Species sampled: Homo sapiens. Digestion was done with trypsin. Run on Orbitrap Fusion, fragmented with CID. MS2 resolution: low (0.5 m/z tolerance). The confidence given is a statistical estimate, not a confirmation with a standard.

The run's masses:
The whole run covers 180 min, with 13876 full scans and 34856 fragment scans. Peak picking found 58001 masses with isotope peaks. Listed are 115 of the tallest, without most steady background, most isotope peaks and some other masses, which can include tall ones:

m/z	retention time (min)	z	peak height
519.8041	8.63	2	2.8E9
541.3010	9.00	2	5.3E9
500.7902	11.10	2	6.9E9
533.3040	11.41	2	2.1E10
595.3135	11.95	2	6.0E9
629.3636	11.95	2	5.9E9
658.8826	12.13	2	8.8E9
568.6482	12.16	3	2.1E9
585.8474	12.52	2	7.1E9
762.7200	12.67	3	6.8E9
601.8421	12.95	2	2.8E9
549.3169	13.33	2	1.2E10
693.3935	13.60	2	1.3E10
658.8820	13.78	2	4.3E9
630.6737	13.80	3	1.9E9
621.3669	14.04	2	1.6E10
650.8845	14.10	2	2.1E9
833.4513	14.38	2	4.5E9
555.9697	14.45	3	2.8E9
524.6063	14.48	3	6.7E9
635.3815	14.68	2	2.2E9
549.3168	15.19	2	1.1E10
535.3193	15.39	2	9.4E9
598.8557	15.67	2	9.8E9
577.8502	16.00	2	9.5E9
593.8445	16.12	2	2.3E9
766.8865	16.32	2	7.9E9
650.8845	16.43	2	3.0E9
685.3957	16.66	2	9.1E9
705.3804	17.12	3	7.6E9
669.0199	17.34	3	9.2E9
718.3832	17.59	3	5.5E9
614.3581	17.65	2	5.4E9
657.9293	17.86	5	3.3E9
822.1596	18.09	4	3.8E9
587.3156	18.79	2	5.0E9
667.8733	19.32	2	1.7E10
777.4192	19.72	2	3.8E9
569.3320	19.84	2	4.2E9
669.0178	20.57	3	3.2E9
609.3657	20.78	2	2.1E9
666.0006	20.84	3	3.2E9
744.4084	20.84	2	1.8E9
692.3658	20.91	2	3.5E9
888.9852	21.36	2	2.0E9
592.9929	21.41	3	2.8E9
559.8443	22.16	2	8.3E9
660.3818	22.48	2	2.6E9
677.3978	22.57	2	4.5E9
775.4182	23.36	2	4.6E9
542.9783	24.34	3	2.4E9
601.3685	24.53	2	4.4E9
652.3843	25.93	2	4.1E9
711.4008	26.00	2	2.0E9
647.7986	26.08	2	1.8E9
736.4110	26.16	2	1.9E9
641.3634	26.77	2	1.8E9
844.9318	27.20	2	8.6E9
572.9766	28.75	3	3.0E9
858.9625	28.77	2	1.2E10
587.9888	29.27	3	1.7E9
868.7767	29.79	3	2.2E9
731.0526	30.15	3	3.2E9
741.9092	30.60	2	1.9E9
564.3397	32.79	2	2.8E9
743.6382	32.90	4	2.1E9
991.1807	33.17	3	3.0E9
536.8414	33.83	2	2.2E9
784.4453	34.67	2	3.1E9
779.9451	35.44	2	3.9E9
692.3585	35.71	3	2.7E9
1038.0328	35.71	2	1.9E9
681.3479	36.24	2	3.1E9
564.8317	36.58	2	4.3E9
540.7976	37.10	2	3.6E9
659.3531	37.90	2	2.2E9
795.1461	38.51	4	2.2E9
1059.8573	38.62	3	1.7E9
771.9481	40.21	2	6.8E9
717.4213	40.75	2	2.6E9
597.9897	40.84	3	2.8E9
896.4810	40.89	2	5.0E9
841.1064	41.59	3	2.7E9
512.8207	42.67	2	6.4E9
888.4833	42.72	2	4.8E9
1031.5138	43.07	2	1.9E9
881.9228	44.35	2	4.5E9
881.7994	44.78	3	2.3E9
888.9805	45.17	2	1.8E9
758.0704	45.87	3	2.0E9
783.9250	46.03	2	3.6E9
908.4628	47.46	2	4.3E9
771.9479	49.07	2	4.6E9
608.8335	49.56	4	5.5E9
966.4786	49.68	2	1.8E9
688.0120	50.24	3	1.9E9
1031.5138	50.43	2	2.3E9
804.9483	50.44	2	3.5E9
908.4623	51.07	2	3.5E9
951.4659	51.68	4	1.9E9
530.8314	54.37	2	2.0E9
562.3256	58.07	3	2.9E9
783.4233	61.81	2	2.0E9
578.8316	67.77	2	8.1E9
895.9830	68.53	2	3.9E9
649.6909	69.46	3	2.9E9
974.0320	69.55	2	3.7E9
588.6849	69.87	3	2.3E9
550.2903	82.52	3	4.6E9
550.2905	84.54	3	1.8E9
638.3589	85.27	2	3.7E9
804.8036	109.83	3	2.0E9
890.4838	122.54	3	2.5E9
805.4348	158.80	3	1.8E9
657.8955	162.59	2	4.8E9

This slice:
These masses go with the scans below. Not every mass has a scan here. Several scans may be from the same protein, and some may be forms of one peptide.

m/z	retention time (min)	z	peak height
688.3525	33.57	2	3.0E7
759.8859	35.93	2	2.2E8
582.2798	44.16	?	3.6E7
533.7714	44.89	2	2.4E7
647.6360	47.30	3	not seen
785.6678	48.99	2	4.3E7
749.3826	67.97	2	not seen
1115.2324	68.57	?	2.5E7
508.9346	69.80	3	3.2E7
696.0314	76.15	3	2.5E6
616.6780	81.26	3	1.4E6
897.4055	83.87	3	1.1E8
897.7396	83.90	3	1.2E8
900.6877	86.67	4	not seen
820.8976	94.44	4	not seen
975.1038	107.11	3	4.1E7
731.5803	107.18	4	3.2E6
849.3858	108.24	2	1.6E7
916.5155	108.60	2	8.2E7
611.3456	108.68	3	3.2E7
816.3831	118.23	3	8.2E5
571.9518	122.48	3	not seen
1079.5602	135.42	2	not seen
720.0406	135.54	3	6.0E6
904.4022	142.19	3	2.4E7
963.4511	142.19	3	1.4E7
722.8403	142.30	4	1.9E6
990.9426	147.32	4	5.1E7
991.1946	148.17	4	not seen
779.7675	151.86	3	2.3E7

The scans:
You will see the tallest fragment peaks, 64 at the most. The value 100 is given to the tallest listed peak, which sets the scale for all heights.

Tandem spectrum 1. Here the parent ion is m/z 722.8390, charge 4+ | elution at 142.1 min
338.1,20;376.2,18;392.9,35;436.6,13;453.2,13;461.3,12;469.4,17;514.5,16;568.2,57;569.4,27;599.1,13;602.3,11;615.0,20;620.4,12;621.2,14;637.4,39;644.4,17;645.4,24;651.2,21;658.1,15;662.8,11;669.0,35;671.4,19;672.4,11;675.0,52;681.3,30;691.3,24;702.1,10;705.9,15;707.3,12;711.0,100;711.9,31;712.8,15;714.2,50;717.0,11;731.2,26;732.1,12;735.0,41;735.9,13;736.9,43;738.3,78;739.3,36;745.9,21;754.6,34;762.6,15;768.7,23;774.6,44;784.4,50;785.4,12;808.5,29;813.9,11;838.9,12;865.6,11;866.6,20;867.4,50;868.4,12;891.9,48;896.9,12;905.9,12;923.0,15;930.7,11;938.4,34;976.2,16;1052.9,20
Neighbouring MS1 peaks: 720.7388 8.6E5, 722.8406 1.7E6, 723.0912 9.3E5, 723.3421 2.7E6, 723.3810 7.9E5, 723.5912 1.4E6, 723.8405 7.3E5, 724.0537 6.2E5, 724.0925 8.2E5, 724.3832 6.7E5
Putative peptide: [TMT6plex]-AC[Carbamidomethyl]PLISSSNNFSPSC[Carbamidomethyl]VAEGLDDYR (0.99)
Protein: Laminin subunit alpha-2 (LAMA2, P24043)
Fragment ions: y2 at 338.1, y3 at 453.2, y4 at 568.2, b4 at 671.4, b4 isotope at 672.4, y5 at 681.3, y12(2+) at 691.3, y13(2+) at 735.0, y6 at 738.3, y6 isotope at 739.3, b12(2+) at 754.6, b5 at 784.4, b5 isotope at 785.4, y14(2+) at 808.5, y15(2+) at 865.6, y7 at 867.4, y7 isotope at 868.4, y8 at 938.4, b16(2+) at 976.2, y19(2+) at 1052.9

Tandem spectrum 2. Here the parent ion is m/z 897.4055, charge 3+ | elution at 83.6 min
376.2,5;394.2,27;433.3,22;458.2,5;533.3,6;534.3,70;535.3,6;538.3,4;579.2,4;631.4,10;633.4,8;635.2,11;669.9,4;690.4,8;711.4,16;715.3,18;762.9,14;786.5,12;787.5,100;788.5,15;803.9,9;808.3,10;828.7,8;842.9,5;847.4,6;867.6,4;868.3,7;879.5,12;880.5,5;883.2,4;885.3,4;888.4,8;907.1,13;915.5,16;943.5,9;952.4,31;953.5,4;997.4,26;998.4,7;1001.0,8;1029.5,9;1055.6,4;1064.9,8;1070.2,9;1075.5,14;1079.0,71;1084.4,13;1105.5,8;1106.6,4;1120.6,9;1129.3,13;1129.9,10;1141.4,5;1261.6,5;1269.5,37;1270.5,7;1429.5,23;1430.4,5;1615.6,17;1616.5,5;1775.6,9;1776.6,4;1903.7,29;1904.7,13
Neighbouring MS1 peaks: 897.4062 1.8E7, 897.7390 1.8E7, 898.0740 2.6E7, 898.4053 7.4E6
Putative peptide: [TMT6plex]-SFDC[Carbamidomethyl]EESGQC[Carbamidomethyl]WC[Carbamidomethyl]QPGVTGK[TMT6plex] (0.99)
Protein: Laminin subunit alpha-2 (LAMA2, P24043)
Fragment ions: y1 at 376.2, y6(2+) at 394.2, y2 at 433.3, y7(2+) at 458.2, y3 at 534.3, y3 isotope at 535.3, y8(2+) at 538.3, b3 at 579.2, y9(2+) at 631.4, y4 at 633.4, b9(2+) at 635.2, y5 at 690.4, y10(2+) at 711.4, b10(2+) at 715.3, y6 at 787.5, y6 isotope at 788.5, y12(2+) at 803.9, b11(2+) at 808.3, y13(2+) at 847.4, b5 at 868.3, b12-18(2+) at 879.5, b12(2+) at 888.4, y7 at 915.5, b13-18(2+) at 943.5, b13(2+) at 952.4, b6 at 997.4, b6 isotope at 998.4, b14(2+) at 1001.0, b15(2+) at 1029.5, y8 at 1075.5, b16(2+) at 1079.0, b7 at 1084.4, b17-18(2+) at 1120.6, b17(2+) at 1129.3, b8 at 1141.4, y9 at 1261.6, b9 at 1269.5, b9 isotope at 1270.5, b10 at 1429.5, b10 isotope at 1430.4, b11 at 1615.6, b11 isotope at 1616.5, b12 at 1775.6, b12 isotope at 1776.6, b13 at 1903.7, b13 isotope at 1904.7

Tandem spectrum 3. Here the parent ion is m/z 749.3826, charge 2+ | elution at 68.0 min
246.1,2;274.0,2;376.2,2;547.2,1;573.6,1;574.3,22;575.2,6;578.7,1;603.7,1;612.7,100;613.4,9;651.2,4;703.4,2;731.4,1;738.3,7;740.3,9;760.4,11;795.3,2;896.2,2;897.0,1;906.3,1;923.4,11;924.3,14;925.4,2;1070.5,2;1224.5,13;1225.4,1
Putative peptide: C[Carbamidomethyl]LPGFYGEPTK[TMT6plex] (0.99)
Protein: Laminin subunit alpha-2 (LAMA2, P24043)
Fragment ions: a2 at 246.1, y1 at 376.2, y3 at 574.3, b5 at 575.2, y9(2+) at 612.7, y4 at 703.4, b6 at 738.3, parent-18(2+) at 740.3, y5 at 760.4, b7 at 795.3, a8 at 896.2, y6 at 923.4, b8 at 924.3, b8 isotope at 925.4, y9 at 1224.5, y9 isotope at 1225.4

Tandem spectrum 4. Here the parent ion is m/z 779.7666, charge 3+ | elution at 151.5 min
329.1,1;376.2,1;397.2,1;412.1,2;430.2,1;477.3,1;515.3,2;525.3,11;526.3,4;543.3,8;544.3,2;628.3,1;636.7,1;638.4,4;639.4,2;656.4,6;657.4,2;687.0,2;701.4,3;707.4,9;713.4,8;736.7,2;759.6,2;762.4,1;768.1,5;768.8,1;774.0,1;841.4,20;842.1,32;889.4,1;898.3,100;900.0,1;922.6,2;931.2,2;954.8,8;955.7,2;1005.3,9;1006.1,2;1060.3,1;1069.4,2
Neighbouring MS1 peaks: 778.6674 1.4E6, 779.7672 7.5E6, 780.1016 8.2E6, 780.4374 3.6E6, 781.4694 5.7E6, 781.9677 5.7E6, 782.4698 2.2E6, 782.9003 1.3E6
Putative peptide: AEQTILPLVDEALQHTTTK[TMT6plex] (0.99)
Protein: Laminin subunit alpha-2 (LAMA2, P24043)
Fragment ions: b5-18 at 525.3, b5 at 543.3, b5 isotope at 544.3, b6-18 at 638.4, b6-18 isotope at 639.4, b6 at 656.4, b6 isotope at 657.4, y10(2+) at 687.0, y17-18(3+) at 707.4, y17(3+) at 713.4, y13(2+) at 841.4, y14(2+) at 898.3, y15(2+) at 954.8, y16(2+) at 1005.3

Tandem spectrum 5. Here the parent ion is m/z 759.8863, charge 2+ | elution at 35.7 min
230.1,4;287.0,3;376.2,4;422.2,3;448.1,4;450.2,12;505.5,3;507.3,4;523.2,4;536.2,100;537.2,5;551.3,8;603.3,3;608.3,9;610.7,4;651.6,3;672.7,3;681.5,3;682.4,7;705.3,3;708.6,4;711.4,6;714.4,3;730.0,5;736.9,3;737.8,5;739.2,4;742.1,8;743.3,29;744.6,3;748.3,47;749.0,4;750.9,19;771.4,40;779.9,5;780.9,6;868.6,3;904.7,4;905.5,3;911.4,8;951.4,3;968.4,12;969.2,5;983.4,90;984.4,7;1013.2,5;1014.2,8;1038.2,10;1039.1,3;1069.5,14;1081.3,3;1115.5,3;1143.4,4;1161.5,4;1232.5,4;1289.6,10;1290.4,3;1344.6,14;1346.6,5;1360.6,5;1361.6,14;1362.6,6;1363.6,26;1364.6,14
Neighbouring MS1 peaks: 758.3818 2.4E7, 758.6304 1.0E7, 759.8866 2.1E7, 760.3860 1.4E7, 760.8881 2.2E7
Putative peptide: [TMT6plex]-GYTGYPDC[Carbamidomethyl]K[TMT6plex] (0.99)
Protein: Laminin subunit alpha-2 (LAMA2, P24043)
Fragment ions: b1 at 287.0, y1 at 376.2, a2 at 422.2, b2 at 450.2, a3 at 523.2, y2 at 536.2, y2 isotope at 537.2, b3 at 551.3, b4 at 608.3, a5 at 743.3, y4 at 748.3, parent-18(2+) at 750.9, b5 at 771.4, y5 at 911.4, y6-17 at 951.4, y6 at 968.4, b7 at 983.4, b7 isotope at 984.4, y7 at 1069.5, a8 at 1115.5, b8 at 1143.4, y8 at 1232.5

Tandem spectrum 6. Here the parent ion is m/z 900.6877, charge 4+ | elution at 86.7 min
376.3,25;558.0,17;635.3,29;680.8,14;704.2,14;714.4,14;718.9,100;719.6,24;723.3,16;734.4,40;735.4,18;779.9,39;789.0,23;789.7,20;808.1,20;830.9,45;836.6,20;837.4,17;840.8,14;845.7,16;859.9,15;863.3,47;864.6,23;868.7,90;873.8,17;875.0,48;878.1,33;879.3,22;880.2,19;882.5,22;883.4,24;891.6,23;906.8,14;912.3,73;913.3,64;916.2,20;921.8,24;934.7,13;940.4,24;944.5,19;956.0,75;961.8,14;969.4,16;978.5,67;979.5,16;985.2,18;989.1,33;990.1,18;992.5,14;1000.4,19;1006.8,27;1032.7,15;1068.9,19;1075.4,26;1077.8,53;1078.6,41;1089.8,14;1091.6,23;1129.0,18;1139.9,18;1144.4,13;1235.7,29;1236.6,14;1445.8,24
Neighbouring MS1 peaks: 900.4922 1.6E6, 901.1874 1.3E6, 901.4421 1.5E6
Putative peptide: [TMT6plex]-GVSPNYPRPC[Carbamidomethyl]QPC[Carbamidomethyl]HC[Carbamidomethyl]DPIGSLN[Deamidated]EVC[Carbamidomethyl]VK[TMT6plex] (0.85); alternatively something else (0.15)
Protein: Laminin subunit alpha-2 (LAMA2, P24043)
Fragment ions: y1 at 376.3, y3 at 635.3, b15(3+) at 680.8, y4 at 734.4, y4 isotope at 735.4, y5 at 863.3, b21(3+) at 875.0, b14(2+) at 940.4, b7 at 944.5, y6 at 978.5, y6 isotope at 979.5, b24(3+) at 989.1, b16(2+) at 1077.8, y7 at 1091.6, y9 at 1235.7, y9 isotope at 1236.6, y11 at 1445.8

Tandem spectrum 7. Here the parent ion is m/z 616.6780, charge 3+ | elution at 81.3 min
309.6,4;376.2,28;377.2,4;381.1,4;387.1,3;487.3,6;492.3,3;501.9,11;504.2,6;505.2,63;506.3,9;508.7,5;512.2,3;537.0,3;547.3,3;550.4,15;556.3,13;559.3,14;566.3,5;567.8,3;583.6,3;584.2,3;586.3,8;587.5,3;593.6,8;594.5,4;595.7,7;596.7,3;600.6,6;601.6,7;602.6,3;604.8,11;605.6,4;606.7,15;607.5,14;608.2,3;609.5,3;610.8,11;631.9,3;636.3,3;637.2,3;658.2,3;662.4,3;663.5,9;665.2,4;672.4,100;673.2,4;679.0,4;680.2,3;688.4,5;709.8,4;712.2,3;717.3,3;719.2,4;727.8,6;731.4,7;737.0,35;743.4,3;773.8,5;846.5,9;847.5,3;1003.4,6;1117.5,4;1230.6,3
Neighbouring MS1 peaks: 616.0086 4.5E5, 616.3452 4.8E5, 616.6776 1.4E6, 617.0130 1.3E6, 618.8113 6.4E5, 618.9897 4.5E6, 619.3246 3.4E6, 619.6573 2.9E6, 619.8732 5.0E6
Putative peptide: [TMT6plex]-GTTM[Oxidation]TPPADLIEK[TMT6plex] (0.99)
Protein: Laminin subunit alpha-2 (LAMA2, P24043)
Fragment ions: y1 at 376.2, y1 isotope at 377.2, y2-18 at 487.3, b8(2+) at 501.9, y2 at 505.2, y2 isotope at 506.3, b9-18(2+) at 550.4, y8(2+) at 556.3, b9(2+) at 559.3, y9(2+) or b10-18(2+) at 606.7, parent-18(3+) at 610.8, b4 at 636.3, b11-18(2+) at 663.5, b11(2+) at 672.4, b12(2+) at 737.0, y5 at 846.5, y5 isotope at 847.5, b9 at 1117.5, b10 at 1230.6

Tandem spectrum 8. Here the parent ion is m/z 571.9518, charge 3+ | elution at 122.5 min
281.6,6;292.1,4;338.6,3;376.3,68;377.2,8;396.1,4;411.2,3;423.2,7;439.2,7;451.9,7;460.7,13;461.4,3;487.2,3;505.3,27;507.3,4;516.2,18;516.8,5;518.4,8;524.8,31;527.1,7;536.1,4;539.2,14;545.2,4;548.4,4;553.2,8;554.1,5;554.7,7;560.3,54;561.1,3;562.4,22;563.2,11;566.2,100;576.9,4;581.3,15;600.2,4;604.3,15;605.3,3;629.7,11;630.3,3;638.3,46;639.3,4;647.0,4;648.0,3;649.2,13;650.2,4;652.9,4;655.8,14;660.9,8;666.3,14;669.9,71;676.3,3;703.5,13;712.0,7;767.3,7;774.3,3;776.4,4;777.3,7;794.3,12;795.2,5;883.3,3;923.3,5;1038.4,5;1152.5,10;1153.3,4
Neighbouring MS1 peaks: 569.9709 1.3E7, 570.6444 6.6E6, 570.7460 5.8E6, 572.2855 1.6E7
Putative peptide: SGFFNLQEDNWK[TMT6plex] (0.99)
Protein: Laminin subunit alpha-2 (LAMA2, P24043)
Fragment ions: y2(2+) at 281.6, b3 at 292.1, y1 at 376.3, y1 isotope at 377.2, y4(2+) at 396.1, a4 at 411.2, b4 at 439.2, y5(2+) at 460.7, y6(2+) at 524.8, b5 at 553.2, y2 at 562.4, y2 isotope at 563.2, parent-18(3+) at 566.2, b10(2+) at 576.9, y7(2+) at 581.3, y8(2+) at 638.3, b6 at 666.3, b11(2+) at 669.9, y3 at 676.3, y9(2+) at 712.0, y4-17 at 774.3, b7 at 794.3, b7 isotope at 795.2, b8 at 923.3, b9 at 1038.4, b10 at 1152.5, b10 isotope at 1153.3

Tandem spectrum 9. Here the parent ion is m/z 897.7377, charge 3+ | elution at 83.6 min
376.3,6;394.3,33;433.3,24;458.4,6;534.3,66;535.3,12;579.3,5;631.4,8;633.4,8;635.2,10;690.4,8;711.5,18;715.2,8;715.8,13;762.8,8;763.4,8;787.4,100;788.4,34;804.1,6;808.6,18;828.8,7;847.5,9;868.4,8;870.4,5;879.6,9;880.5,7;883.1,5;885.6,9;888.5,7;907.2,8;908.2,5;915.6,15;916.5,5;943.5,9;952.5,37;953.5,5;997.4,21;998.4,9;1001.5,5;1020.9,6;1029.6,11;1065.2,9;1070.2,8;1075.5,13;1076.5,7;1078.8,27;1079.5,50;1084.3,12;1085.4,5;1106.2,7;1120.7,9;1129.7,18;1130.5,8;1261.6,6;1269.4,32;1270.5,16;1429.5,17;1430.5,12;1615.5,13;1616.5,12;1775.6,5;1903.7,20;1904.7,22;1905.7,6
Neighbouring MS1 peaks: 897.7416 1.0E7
Putative peptide: [TMT6plex]-SFDC[Carbamidomethyl]EESGQC[Carbamidomethyl]WC[Carbamidomethyl]QPGVTGK[TMT6plex] as its M+1 isotope (0.90)
Protein: Laminin subunit alpha-2 (LAMA2, P24043)
Fragment ions: y1 at 376.3, y6(2+) at 394.3, y2 at 433.3, y7(2+) at 458.4, y3 at 534.3, y3 isotope at 535.3, b3 at 579.3, y9(2+) at 631.4, y4 at 633.4, b9(2+) at 635.2, y5 at 690.4, y10(2+) at 711.5, b10(2+) at 715.2, y6 at 787.4, y6 isotope at 788.4, y12(2+) at 804.1, b11(2+) at 808.6, y13(2+) at 847.5, b5 at 868.4, b12-18(2+) at 879.6, b12(2+) at 888.5, y7 at 915.6, y7 isotope at 916.5, b13-18(2+) at 943.5, b13(2+) at 952.5, b6 at 997.4, b6 isotope at 998.4, b15(2+) at 1029.6, y8 at 1075.5, y8 isotope at 1076.5, b16(2+) at 1078.8, b7 at 1084.3, b7 isotope at 1085.4, b17-18(2+) at 1120.7, b17(2+) at 1129.7, y9 at 1261.6, b9 at 1269.4, b9 isotope at 1270.5, b10 at 1429.5, b10 isotope at 1430.5, b11 at 1615.5, b11 isotope at 1616.5, b12 at 1775.6, b13 at 1903.7, b13 isotope at 1904.7

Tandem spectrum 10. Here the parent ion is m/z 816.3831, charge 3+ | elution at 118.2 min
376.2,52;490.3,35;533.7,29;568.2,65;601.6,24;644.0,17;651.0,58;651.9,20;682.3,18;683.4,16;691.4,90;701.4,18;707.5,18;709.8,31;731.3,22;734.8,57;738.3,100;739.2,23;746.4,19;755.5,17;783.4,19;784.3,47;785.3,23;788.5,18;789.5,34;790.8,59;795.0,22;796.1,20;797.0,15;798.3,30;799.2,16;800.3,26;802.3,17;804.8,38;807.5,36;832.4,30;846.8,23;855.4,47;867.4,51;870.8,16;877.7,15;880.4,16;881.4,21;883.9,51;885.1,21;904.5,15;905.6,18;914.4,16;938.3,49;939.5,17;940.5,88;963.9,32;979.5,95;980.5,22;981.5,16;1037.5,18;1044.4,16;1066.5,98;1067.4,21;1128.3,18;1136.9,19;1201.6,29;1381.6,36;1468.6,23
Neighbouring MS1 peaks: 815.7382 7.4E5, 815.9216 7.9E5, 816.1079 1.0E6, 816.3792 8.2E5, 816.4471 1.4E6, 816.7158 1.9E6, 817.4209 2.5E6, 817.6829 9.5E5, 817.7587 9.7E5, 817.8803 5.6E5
Relative to scan 1, the neutral mass is about 441.20 Da lighter. The peaks in common include scan 1's y4, y6, y7, y8, y12(2+) and y13(2+). Shifted by that mass, divided by the ion's charge: scan 1's b16(2+) to 755.5 (b12(2+) here).
Putative peptide: [TMT6plex]-ISSSNNFSPSC[Carbamidomethyl]VAEGLDDYR (0.90)
Protein: Laminin subunit alpha-2 (LAMA2, P24043)
Fragment ions: y4 at 568.2, y12-18(2+) at 682.3, y12(2+) at 691.4, b5-17 at 701.4, y13(2+) at 734.8, y6 at 738.3, y6 isotope at 739.2, b12-18(2+) at 746.4, b12(2+) at 755.5, b13(2+) at 790.8, b6 at 832.4, b14(2+) at 855.4, y7 at 867.4, b15(2+) at 883.9, y8 at 938.3, y8 isotope at 939.5, b16(2+) at 940.5, b7 at 979.5, b7 isotope at 980.5, y9 at 1037.5, b8 at 1066.5, b8 isotope at 1067.4, b19(2+) at 1136.9, y12 at 1381.6, y13 at 1468.6

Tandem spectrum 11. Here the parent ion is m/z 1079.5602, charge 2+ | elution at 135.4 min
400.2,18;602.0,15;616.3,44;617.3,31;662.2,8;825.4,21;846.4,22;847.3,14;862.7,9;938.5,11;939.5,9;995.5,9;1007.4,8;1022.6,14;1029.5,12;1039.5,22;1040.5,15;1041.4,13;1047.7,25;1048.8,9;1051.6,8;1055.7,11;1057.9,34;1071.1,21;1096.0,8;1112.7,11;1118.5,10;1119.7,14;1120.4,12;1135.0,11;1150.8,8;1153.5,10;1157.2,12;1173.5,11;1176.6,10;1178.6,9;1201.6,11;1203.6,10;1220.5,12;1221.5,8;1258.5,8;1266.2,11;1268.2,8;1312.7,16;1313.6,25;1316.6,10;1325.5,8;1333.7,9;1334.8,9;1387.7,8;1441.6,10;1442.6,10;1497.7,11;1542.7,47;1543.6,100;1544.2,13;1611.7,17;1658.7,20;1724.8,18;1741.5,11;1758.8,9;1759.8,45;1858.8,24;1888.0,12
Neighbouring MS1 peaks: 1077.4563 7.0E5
Putative peptide: [TMT6plex]-AVTDTEC[Carbamidomethyl]LTLYNIYPR (0.99)
Protein: Laminin subunit alpha-2 (LAMA2, P24043)
Fragment ions: b2 at 400.2, b4 at 616.3, y5 at 662.2, y6 at 825.4, b6 at 846.4, b6 isotope at 847.3, y7 at 938.5, y8 at 1039.5, y8 isotope at 1040.5, b9 at 1220.5, b9 isotope at 1221.5, y10 at 1312.7, b10 at 1333.7, b10 isotope at 1334.8, y11 at 1441.6, y11 isotope at 1442.6, y12 at 1542.7, y14 at 1758.8

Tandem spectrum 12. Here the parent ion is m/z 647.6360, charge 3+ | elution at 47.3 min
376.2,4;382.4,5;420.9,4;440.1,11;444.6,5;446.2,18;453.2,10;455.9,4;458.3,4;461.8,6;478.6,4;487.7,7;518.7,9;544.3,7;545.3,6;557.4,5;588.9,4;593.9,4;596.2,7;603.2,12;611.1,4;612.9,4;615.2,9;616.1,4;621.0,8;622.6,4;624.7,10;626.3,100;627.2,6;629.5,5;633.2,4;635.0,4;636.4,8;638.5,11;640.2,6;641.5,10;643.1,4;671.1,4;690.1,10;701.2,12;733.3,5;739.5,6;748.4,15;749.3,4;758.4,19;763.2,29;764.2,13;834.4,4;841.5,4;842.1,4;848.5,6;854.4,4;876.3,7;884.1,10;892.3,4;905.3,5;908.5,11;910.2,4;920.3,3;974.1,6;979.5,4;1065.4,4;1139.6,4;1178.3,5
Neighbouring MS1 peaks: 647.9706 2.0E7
Putative peptide: [TMT6plex]-DISVGGM[Oxidation]C[Carbamidomethyl]IC[Carbamidomethyl]YGHAR (0.99)
Protein: Laminin subunit alpha-2 (LAMA2, P24043)
Fragment ions: y4 at 440.1, b7(2+) at 453.2, b2 at 458.3, y8(2+) at 518.7, y5 at 603.2, y10(2+) at 621.0, b4-18 at 626.3, b4-18 isotope at 627.2, parent-18(3+) at 641.5, b6 at 758.4, y6 at 763.2, y6 isotope at 764.2, b13(2+) at 848.5, y7 at 876.3, b14(2+) at 884.1, b7 at 905.3, b8 at 1065.4

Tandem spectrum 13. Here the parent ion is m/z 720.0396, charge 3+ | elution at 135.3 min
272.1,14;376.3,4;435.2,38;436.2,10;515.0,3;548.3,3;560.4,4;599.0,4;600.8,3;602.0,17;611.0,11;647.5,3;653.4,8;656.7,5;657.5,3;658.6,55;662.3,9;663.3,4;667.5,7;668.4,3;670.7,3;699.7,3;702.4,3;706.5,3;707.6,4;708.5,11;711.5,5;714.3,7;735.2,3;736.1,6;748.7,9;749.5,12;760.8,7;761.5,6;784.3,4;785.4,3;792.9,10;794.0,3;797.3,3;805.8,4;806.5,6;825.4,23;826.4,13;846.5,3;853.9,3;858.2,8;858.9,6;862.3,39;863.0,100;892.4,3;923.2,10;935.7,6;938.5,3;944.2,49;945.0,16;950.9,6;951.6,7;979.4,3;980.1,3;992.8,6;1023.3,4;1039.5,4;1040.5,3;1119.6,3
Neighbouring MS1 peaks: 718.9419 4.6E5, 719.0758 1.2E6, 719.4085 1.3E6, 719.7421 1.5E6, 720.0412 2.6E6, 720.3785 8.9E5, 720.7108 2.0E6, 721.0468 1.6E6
Same neutral mass as scan 11, in a different charge state and at about the same time. Shared peaks include that scan's b6, y5, y6, y7 and y8.
Putative peptide: [TMT6plex]-AVTDTEC[Carbamidomethyl]LTLYNIYPR (0.90)
Protein: Laminin subunit alpha-2 (LAMA2, P24043)
Fragment ions: y2 at 272.1, y3 at 435.2, y3 isotope at 436.2, y4 at 548.3, b8(2+) at 560.4, b9-18(2+) at 602.0, b9(2+) at 611.0, b10-18(2+) at 658.6, y5 at 662.3, y5 isotope at 663.3, b10(2+) at 667.5, b11(2+) at 748.7, y6 at 825.4, y6 isotope at 826.4, b6 at 846.5, b13(2+) at 862.3, y7 at 938.5, b14(2+) at 944.2, y8 at 1039.5, y8 isotope at 1040.5, b8 at 1119.6

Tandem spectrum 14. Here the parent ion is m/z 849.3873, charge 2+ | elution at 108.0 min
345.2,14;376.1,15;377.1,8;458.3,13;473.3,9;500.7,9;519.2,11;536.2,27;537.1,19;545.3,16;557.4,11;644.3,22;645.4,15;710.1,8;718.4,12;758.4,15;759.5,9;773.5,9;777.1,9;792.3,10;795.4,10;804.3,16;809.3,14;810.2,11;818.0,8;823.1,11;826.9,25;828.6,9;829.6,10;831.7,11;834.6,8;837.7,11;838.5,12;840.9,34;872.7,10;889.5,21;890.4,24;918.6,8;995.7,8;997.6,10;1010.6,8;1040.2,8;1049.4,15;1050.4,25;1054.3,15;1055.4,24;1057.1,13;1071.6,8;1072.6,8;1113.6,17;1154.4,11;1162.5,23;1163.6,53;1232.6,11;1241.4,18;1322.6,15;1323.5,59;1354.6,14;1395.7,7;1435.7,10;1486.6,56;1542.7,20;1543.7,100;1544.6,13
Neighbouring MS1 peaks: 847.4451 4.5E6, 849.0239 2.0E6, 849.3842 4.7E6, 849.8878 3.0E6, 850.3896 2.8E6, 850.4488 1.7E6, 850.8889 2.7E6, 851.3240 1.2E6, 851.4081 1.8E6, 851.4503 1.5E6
Putative peptide: [TMT6plex]-DISVGGMC[Carbamidomethyl]IC[Carbamidomethyl]YGH (0.99)
Protein: Laminin subunit alpha-2 (LAMA2, P24043) (or a close relative)
Fragment ions: b1 at 345.2, y3 at 376.1, b2 at 458.3, y4 at 536.2, b3 at 545.3, b4 at 644.3, b6 at 758.4, b6 isotope at 759.5, y6 at 809.3, b7 at 889.5, b8 at 1049.4, y9 at 1054.3, b9 at 1162.5, b10 at 1322.6, b12 at 1542.7

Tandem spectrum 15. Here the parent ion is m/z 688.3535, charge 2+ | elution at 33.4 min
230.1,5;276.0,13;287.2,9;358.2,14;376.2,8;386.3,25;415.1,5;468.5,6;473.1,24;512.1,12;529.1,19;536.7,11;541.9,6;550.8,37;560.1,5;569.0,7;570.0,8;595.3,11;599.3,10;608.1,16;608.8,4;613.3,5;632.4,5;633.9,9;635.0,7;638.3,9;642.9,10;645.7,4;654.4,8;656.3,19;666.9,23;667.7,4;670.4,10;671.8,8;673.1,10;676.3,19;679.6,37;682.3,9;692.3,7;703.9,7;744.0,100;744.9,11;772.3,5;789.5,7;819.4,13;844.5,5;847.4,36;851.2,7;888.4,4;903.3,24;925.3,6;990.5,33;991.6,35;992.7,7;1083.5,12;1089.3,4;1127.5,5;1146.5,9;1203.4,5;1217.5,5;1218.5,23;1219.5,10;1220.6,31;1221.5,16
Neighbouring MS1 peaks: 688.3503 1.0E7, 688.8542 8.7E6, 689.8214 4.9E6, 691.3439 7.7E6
Putative peptide: [TMT6plex]-GVSPNYPRPC[Carbamidomethyl] (0.99)
Protein: Laminin subunit alpha-2 (LAMA2, P24043)
Fragment ions: y2 at 276.0, b1 at 287.2, a2 at 358.2, b2 at 386.3, y3-17 at 415.1, b3 at 473.1, y4-17 at 512.1, y4 at 529.1, b8(2+) at 550.8, b4 at 570.0, b9(2+) at 599.3, a5 at 656.3, parent-18(2+) at 679.6, y5 at 692.3, a6 at 819.4, b6 at 847.4, y7 at 903.3, y8 at 990.5, b8-17 at 1083.5, y9 at 1089.3

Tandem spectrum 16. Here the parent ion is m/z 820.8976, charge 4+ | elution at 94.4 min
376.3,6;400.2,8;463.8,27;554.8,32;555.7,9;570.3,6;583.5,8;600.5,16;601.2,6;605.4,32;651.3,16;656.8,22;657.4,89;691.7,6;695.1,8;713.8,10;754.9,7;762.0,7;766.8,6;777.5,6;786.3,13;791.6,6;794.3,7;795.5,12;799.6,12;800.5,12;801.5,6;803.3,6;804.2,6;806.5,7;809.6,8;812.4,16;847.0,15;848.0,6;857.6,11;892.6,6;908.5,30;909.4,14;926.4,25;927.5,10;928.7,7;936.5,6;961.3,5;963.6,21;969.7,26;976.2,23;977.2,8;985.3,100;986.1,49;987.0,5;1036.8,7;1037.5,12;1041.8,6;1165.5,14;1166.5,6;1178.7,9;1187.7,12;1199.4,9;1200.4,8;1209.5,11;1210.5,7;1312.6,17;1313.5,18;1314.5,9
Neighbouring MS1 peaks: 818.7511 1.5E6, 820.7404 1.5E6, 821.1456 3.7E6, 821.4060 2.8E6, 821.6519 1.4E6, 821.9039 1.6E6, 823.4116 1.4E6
Putative peptide: [TMT6plex]-C[Carbamidomethyl]NLC[Carbamidomethyl]DC[Carbamidomethyl]FLPGTDATTC[Carbamidomethyl]DSETK[TMT6plex]K[TMT6plex] (0.99)
Protein: Laminin subunit alpha-2 (LAMA2, P24043)
Fragment ions: y1 at 376.3, y6(2+) at 583.5, y14(3+) at 657.4, y8(2+) at 713.8, b4 at 777.5, y11(2+) at 857.6, y13(2+) at 936.5, y4 at 963.6, b15-18(2+) at 969.7, y14-18(2+) at 976.2, y14(2+) at 985.3, y15(2+) at 1041.8, y6 at 1165.5, y6 isotope at 1166.5, b7 at 1199.4, b8 at 1312.6

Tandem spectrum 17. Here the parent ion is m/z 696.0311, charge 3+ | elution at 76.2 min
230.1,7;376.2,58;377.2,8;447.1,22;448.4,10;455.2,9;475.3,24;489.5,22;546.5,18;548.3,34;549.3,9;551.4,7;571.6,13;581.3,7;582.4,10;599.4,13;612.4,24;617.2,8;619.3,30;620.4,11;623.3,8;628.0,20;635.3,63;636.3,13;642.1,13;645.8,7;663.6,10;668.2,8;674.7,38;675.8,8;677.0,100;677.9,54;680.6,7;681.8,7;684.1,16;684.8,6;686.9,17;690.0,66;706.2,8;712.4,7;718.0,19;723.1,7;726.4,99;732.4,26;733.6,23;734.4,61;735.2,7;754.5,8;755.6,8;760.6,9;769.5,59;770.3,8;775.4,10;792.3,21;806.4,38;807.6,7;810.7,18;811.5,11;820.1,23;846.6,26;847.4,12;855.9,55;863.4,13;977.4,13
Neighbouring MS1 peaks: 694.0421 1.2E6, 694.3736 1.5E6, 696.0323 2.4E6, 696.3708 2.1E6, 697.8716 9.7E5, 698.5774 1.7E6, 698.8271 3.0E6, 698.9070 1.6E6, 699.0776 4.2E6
Relative to scan 6, the neutral mass is about 1513.65 Da lighter. The peaks in common include scan 6's y1, y3, y4 and y5.
Putative peptide: [TMT6plex]-HC[Carbamidomethyl]DPIGSLNEVC[Carbamidomethyl]VK[TMT6plex] (0.99)
Protein: Laminin subunit alpha-2 (LAMA2, P24043)
Fragment ions: y1 at 376.2, y1 isotope at 377.2, b6(2+) at 455.2, y2 at 475.3, b9(2+) at 612.4, y3 at 635.3, y3 isotope at 636.3, b3 at 642.1, y10(2+) at 674.7, b10(2+) at 677.0, parent-18(3+) at 690.0, y11(2+) at 723.1, b11(2+) at 726.4, y4 at 734.4, y4 isotope at 735.2, b12(2+) at 806.4, b13(2+) at 855.9, y5 at 863.4, y6 at 977.4

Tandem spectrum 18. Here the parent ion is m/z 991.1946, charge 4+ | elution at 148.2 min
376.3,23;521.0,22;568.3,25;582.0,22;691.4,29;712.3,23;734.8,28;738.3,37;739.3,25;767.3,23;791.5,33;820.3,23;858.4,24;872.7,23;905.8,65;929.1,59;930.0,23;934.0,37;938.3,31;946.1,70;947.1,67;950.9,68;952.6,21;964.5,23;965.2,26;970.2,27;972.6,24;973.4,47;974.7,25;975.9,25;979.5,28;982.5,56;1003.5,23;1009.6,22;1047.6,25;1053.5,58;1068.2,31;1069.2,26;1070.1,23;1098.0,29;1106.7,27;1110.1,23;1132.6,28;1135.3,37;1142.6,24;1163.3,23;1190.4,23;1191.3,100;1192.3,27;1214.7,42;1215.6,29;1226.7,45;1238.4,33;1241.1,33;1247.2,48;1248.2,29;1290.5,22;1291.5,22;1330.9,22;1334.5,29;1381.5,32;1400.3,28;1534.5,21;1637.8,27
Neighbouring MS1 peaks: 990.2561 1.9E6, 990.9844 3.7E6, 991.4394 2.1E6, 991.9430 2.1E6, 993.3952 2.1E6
Putative peptide: [TMT6plex]-GLPNDC[Carbamidomethyl]QQC[Carbamidomethyl]AC[Carbamidomethyl]PLISSSNNFSPSC[Carbamidomethyl]VAEGLDDYR as its M+1 isotope (0.80); alternatively something else (0.20)
Protein: Laminin subunit alpha-2 (LAMA2, P24043), if the peptide is right
Fragment ions: y4 at 568.3, y12(2+) at 691.4, y13(2+) at 734.8, y6 at 738.3, a6 at 858.4, b14(2+) at 929.1, y8 at 938.3, b15(2+) at 972.6, y18(2+) at 1009.6, b8 at 1142.6, y22(2+) at 1214.7, b20-18(2+) at 1238.4, b20(2+) at 1247.2, b21(2+) at 1290.5, y12 at 1381.5

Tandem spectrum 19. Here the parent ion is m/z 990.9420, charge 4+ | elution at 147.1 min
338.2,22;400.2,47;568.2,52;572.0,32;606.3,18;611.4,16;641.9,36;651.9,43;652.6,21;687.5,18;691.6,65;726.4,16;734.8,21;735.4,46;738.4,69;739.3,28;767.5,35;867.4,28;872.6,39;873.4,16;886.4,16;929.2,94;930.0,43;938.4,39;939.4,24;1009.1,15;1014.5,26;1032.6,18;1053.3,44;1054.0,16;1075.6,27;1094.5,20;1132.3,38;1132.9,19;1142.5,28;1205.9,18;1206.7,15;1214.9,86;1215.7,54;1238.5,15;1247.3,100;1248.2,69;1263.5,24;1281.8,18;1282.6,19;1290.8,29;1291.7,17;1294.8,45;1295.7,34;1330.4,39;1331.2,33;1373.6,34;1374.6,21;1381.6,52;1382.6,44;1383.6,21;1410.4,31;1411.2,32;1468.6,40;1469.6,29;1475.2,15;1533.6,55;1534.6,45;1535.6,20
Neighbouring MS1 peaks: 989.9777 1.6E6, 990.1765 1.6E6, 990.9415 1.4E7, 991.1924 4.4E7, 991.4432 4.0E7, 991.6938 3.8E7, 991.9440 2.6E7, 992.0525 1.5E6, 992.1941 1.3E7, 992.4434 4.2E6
Compared with scan 1, the neutral mass is about 1072.41 Da heavier. Shared peaks include scan 1's y2, y4, y6, y7, y8, y13(2+) and y19(2+). Shifted by that mass, divided by the ion's charge: that scan's b12(2+) to 1290.8 (b21(2+) here).
Putative peptide: [TMT6plex]-GLPNDC[Carbamidomethyl]QQC[Carbamidomethyl]AC[Carbamidomethyl]PLISSSNNFSPSC[Carbamidomethyl]VAEGLDDYR (0.99)
Protein: Laminin subunit alpha-2 (LAMA2, P24043)
Fragment ions: y2 at 338.2, b2 at 400.2, y4 at 568.2, b4 at 611.4, b10(2+) at 687.5, b5 at 726.4, y13(2+) at 734.8, y6 at 738.4, y6 isotope at 739.3, y7 at 867.4, b6 at 886.4, y8 at 938.4, y8 isotope at 939.4, b7 at 1014.5, y19(2+) at 1053.3, b8 at 1142.5, y22(2+) at 1214.9, b20-18(2+) or b20-17(2+) at 1238.5, b20(2+) at 1247.3, b21-18(2+) at 1281.8, b21(2+) at 1290.8, y23(2+) at 1294.8, y24(2+) or b22-18(2+) at 1330.4, b10 at 1373.6, b10 isotope at 1374.6, y12 at 1381.6, y25(2+) at 1410.4, y13 at 1468.6, y13 isotope at 1469.6, b11 at 1533.6, b11 isotope at 1534.6

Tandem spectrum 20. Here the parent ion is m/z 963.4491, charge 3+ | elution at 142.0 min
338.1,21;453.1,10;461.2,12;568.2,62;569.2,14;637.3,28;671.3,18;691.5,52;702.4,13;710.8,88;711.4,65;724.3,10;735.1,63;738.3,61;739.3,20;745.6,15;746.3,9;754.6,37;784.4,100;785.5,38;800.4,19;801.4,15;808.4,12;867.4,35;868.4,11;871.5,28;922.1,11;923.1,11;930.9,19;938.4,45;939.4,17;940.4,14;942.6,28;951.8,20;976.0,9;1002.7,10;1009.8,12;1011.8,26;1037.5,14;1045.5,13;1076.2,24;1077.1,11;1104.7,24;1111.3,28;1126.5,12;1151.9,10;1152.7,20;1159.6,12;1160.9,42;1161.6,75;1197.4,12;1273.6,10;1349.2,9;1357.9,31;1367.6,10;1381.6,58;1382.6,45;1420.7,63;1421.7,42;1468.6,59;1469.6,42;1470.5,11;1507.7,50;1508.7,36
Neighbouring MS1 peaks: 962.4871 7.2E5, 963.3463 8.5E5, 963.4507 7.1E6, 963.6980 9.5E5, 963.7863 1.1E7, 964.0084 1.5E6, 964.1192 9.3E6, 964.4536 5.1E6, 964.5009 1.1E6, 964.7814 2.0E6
Same neutral mass as scan 1, in a different charge state and at about the same time. Shared peaks include scan 1's y3, y4, y6, y7, y8, y12(2+), y13(2+) and y14(2+).
Putative peptide: [TMT6plex]-AC[Carbamidomethyl]PLISSSNNFSPSC[Carbamidomethyl]VAEGLDDYR (0.99)
Protein: Laminin subunit alpha-2 (LAMA2, P24043)
Fragment ions: y2 at 338.1, y3 at 453.1, b2 at 461.2, y4 at 568.2, y4 isotope at 569.2, b10(2+) at 637.3, b4 at 671.3, y12(2+) at 691.5, y13(2+) at 735.1, y6 at 738.3, y6 isotope at 739.3, b12-18(2+) at 745.6, b12(2+) at 754.6, b5 at 784.4, b5 isotope at 785.5, y14(2+) at 808.4, y7 at 867.4, y7 isotope at 868.4, b6 at 871.5, y8 at 938.4, y8 isotope at 939.4, b16(2+) at 976.0, y18(2+) at 1009.8, b17(2+) at 1011.8, y9 at 1037.5, b8 at 1045.5, b18(2+) at 1076.2, b19(2+) at 1104.7, b9 at 1159.6, b20(2+) at 1160.9, y10 at 1197.4, b10 at 1273.6, b23(2+) at 1357.9, y12 at 1381.6, y12 isotope at 1382.6, b11 at 1420.7, b11 isotope at 1421.7, y13 at 1468.6, y13 isotope at 1469.6, b12 at 1507.7, b12 isotope at 1508.7

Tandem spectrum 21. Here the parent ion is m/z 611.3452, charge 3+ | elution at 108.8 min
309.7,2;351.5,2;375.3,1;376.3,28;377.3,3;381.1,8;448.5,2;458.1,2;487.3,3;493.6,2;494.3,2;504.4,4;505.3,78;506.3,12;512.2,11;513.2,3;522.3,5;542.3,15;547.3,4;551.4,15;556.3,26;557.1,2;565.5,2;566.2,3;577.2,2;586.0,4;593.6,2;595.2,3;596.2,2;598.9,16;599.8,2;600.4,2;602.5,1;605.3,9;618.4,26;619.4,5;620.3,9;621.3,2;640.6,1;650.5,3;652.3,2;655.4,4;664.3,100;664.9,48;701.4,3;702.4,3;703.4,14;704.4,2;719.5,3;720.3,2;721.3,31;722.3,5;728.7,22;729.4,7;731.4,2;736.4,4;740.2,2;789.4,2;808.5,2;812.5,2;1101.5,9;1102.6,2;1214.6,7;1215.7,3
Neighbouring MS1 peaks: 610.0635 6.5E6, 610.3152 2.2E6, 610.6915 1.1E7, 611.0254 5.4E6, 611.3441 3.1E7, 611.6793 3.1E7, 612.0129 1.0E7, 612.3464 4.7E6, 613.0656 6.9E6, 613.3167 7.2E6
Compared with scan 7, this peptide measures about 16.00 Da lighter. Recurring here: scan 7's y1, y2 and y8(2+). Moved by the same mass, divided by the ion's charge: scan 7's b4 to 620.3, b9 to 1101.5, b9(2+) to 551.4, b10 to 1214.6, b11(2+) to 664.3.
Putative peptide: [TMT6plex]-GTTMTPPADLIEK[TMT6plex] (0.99)
Protein: Laminin subunit alpha-2 (LAMA2, P24043)
Fragment ions: y3(2+) at 309.7, y1 at 376.3, y1 isotope at 377.3, y2-18 at 487.3, y2 at 505.3, y2 isotope at 506.3, b9-18(2+) at 542.3, y8-18(2+) at 547.3, b9(2+) at 551.4, y8(2+) at 556.3, b10-18(2+) at 598.9, y3-18 at 600.4, parent-18(3+) at 605.3, y3 at 618.4, y3 isotope at 619.4, b4 at 620.3, b4 isotope at 621.3, b11-18(2+) at 655.4, b11(2+) at 664.3, b5-18 at 703.4, b5-18 isotope at 704.4, b5 at 721.3, b5 isotope at 722.3, b12(2+) at 728.7, y4 at 731.4, b9 at 1101.5, b9 isotope at 1102.6, b10 at 1214.6, b10 isotope at 1215.7

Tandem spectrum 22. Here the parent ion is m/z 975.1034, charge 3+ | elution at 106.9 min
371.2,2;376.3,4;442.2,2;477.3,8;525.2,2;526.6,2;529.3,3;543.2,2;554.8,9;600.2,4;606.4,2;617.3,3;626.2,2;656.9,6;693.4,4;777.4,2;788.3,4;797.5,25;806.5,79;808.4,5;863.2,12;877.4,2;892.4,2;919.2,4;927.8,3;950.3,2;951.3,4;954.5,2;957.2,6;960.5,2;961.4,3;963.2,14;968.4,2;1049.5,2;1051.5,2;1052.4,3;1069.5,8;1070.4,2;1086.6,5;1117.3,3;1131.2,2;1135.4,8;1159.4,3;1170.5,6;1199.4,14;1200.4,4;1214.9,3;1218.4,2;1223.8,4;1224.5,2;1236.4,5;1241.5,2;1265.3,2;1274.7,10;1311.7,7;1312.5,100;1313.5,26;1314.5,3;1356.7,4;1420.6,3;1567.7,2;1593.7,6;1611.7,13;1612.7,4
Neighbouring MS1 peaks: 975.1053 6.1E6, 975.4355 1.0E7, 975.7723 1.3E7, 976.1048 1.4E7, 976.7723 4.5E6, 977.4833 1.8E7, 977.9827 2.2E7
Compared with scan 16, the neutral mass is about 357.27 Da lighter. Shared peaks include that scan's b4, b7, b8 and y1. Moved by the same mass, divided by the ion's charge: scan 16's y4 to 606.4 (y3 here), y6 to 808.4 (y5 here), y14(2+) to 806.5 (y13(2+) here), y15(2+) to 863.2 (y14(2+) here).
Putative peptide: [TMT6plex]-C[Carbamidomethyl]NLC[Carbamidomethyl]DC[Carbamidomethyl]FLPGTDATTC[Carbamidomethyl]DSETK[TMT6plex] (0.99)
Protein: Laminin subunit alpha-2 (LAMA2, P24043)
Fragment ions: y1 at 376.3, y2 at 477.3, y3 at 606.4, b3 at 617.3, y4 at 693.4, b4 at 777.4, y13-18(2+) at 797.5, y13(2+) at 806.5, y5 at 808.4, y14(2+) at 863.2, b13(2+) at 877.4, b5 at 892.4, y6-18 at 950.3, y6 at 968.4, b16-18(2+) at 1049.5, b6 at 1052.4, y7 at 1069.5, y7 isotope at 1070.4, b18(2+) at 1159.4, y8 at 1170.5, b7 at 1199.4, b7 isotope at 1200.4, b19-18(2+) at 1214.9, y9 at 1241.5, b20(2+) at 1274.7, b8 at 1312.5, b8 isotope at 1313.5, y10 at 1356.7, b11 at 1567.7, y13-18 at 1593.7, y13 at 1611.7, y13 isotope at 1612.7

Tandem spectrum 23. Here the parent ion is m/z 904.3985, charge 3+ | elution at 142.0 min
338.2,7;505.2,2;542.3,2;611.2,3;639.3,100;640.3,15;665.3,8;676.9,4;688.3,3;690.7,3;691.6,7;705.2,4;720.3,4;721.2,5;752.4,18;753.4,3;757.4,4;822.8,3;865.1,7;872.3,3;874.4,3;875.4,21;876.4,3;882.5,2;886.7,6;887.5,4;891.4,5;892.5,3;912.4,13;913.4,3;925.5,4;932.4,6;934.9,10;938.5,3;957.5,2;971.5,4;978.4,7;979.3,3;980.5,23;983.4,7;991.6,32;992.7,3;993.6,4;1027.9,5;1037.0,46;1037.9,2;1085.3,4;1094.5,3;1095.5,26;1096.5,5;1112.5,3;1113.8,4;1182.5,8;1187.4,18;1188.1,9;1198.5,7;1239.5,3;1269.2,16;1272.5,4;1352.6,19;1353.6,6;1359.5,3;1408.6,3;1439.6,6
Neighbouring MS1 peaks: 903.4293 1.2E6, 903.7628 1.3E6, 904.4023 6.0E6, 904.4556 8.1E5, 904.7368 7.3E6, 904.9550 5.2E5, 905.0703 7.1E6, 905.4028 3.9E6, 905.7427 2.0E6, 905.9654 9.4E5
Putative peptide: [TMT6plex]-C[Carbamidomethyl]DC[Carbamidomethyl]PLGYSGLSC[Carbamidomethyl]EAC[Carbamidomethyl]LPGFYR (0.99)
Protein: Laminin subunit alpha-2 (LAMA2, P24043)
Fragment ions: y2 at 338.2, b2 at 505.2, y4 at 542.3, y5 at 639.3, y5 isotope at 640.3, b3 at 665.3, b10(2+) at 676.9, b11(2+) at 720.3, y6 at 752.4, y6 isotope at 753.4, b5 at 875.4, b5 isotope at 876.4, b14-18(2+) at 891.4, y7 at 912.4, y7 isotope at 913.4, b6 at 932.4, b15(2+) at 980.5, y8 at 983.4, b16(2+) at 1037.0, y9-18 at 1094.5, b7 at 1095.5, b7 isotope at 1096.5, y9 at 1112.5, b8 at 1182.5, b19(2+) at 1187.4, b9 at 1239.5, b20(2+) at 1269.2, y10 at 1272.5, b10 at 1352.6, b10 isotope at 1353.6, y11 at 1359.5, b11 at 1439.6

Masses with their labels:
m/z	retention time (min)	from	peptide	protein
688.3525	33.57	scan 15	[TMT6plex]-GVSPNYPRPC[Carbamidomethyl]	LAMA2
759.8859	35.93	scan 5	[TMT6plex]-GYTGYPDC[Carbamidomethyl]K[TMT6plex]	LAMA2
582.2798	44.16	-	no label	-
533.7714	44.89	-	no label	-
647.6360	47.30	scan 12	[TMT6plex]-DISVGGM[Oxidation]C[Carbamidomethyl]IC[Carbamidomethyl]YGHAR	LAMA2
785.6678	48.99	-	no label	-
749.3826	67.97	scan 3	C[Carbamidomethyl]LPGFYGEPTK[TMT6plex]	LAMA2
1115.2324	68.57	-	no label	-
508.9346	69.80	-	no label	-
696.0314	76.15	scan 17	[TMT6plex]-HC[Carbamidomethyl]DPIGSLNEVC[Carbamidomethyl]VK[TMT6plex]	LAMA2
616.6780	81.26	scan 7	[TMT6plex]-GTTM[Oxidation]TPPADLIEK[TMT6plex]	LAMA2
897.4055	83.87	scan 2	[TMT6plex]-SFDC[Carbamidomethyl]EESGQC[Carbamidomethyl]WC[Carbamidomethyl]QPGVTGK[TMT6plex]	LAMA2
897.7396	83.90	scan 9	[TMT6plex]-SFDC[Carbamidomethyl]EESGQC[Carbamidomethyl]WC[Carbamidomethyl]QPGVTGK[TMT6plex] as its M+1 isotope	LAMA2
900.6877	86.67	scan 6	[TMT6plex]-GVSPNYPRPC[Carbamidomethyl]QPC[Carbamidomethyl]HC[Carbamidomethyl]DPIGSLN[Deamidated]EVC[Carbamidomethyl]VK[TMT6plex]	LAMA2
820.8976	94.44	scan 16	[TMT6plex]-C[Carbamidomethyl]NLC[Carbamidomethyl]DC[Carbamidomethyl]FLPGTDATTC[Carbamidomethyl]DSETK[TMT6plex]K[TMT6plex]	LAMA2
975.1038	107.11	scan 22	[TMT6plex]-C[Carbamidomethyl]NLC[Carbamidomethyl]DC[Carbamidomethyl]FLPGTDATTC[Carbamidomethyl]DSETK[TMT6plex]	LAMA2
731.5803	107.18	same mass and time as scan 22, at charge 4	[TMT6plex]-C[Carbamidomethyl]NLC[Carbamidomethyl]DC[Carbamidomethyl]FLPGTDATTC[Carbamidomethyl]DSETK[TMT6plex]	LAMA2
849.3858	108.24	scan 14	[TMT6plex]-DISVGGMC[Carbamidomethyl]IC[Carbamidomethyl]YGH	LAMA2 (or a close relative)
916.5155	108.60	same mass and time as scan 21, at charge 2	[TMT6plex]-GTTMTPPADLIEK[TMT6plex]	LAMA2
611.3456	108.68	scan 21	[TMT6plex]-GTTMTPPADLIEK[TMT6plex]	LAMA2
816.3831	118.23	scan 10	[TMT6plex]-ISSSNNFSPSC[Carbamidomethyl]VAEGLDDYR	LAMA2
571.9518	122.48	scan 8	SGFFNLQEDNWK[TMT6plex]	LAMA2
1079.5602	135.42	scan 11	[TMT6plex]-AVTDTEC[Carbamidomethyl]LTLYNIYPR	LAMA2
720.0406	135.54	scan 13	[TMT6plex]-AVTDTEC[Carbamidomethyl]LTLYNIYPR	LAMA2
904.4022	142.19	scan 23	[TMT6plex]-C[Carbamidomethyl]DC[Carbamidomethyl]PLGYSGLSC[Carbamidomethyl]EAC[Carbamidomethyl]LPGFYR	LAMA2
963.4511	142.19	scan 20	[TMT6plex]-AC[Carbamidomethyl]PLISSSNNFSPSC[Carbamidomethyl]VAEGLDDYR	LAMA2
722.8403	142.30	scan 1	[TMT6plex]-AC[Carbamidomethyl]PLISSSNNFSPSC[Carbamidomethyl]VAEGLDDYR	LAMA2
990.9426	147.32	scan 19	[TMT6plex]-GLPNDC[Carbamidomethyl]QQC[Carbamidomethyl]AC[Carbamidomethyl]PLISSSNNFSPSC[Carbamidomethyl]VAEGLDDYR	LAMA2
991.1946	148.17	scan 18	[TMT6plex]-GLPNDC[Carbamidomethyl]QQC[Carbamidomethyl]AC[Carbamidomethyl]PLISSSNNFSPSC[Carbamidomethyl]VAEGLDDYR as its M+1 isotope (uncertain)	LAMA2, if the peptide is right
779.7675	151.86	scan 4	AEQTILPLVDEALQHTTTK[TMT6plex]	LAMA2

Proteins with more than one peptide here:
- Scans 1, 2, 3, 4, 5, 6, 7, 8, 9, 10, 11, 12, 13, 14, 15, 16, 17, 19, 20, 21, 22 and 23: 18 peptides of Laminin subunit alpha-2 (LAMA2, P24043). These scans cover residues 170-185, 280-294, 402-428, 459-467, 502-513, 788-798, 976-994, 1103-1124, 1190-1208, 1367-1400 and 1461-1493 of its 3122 residues. 1 of the peptides could also come from a close relative. Scan 18 may belong here too.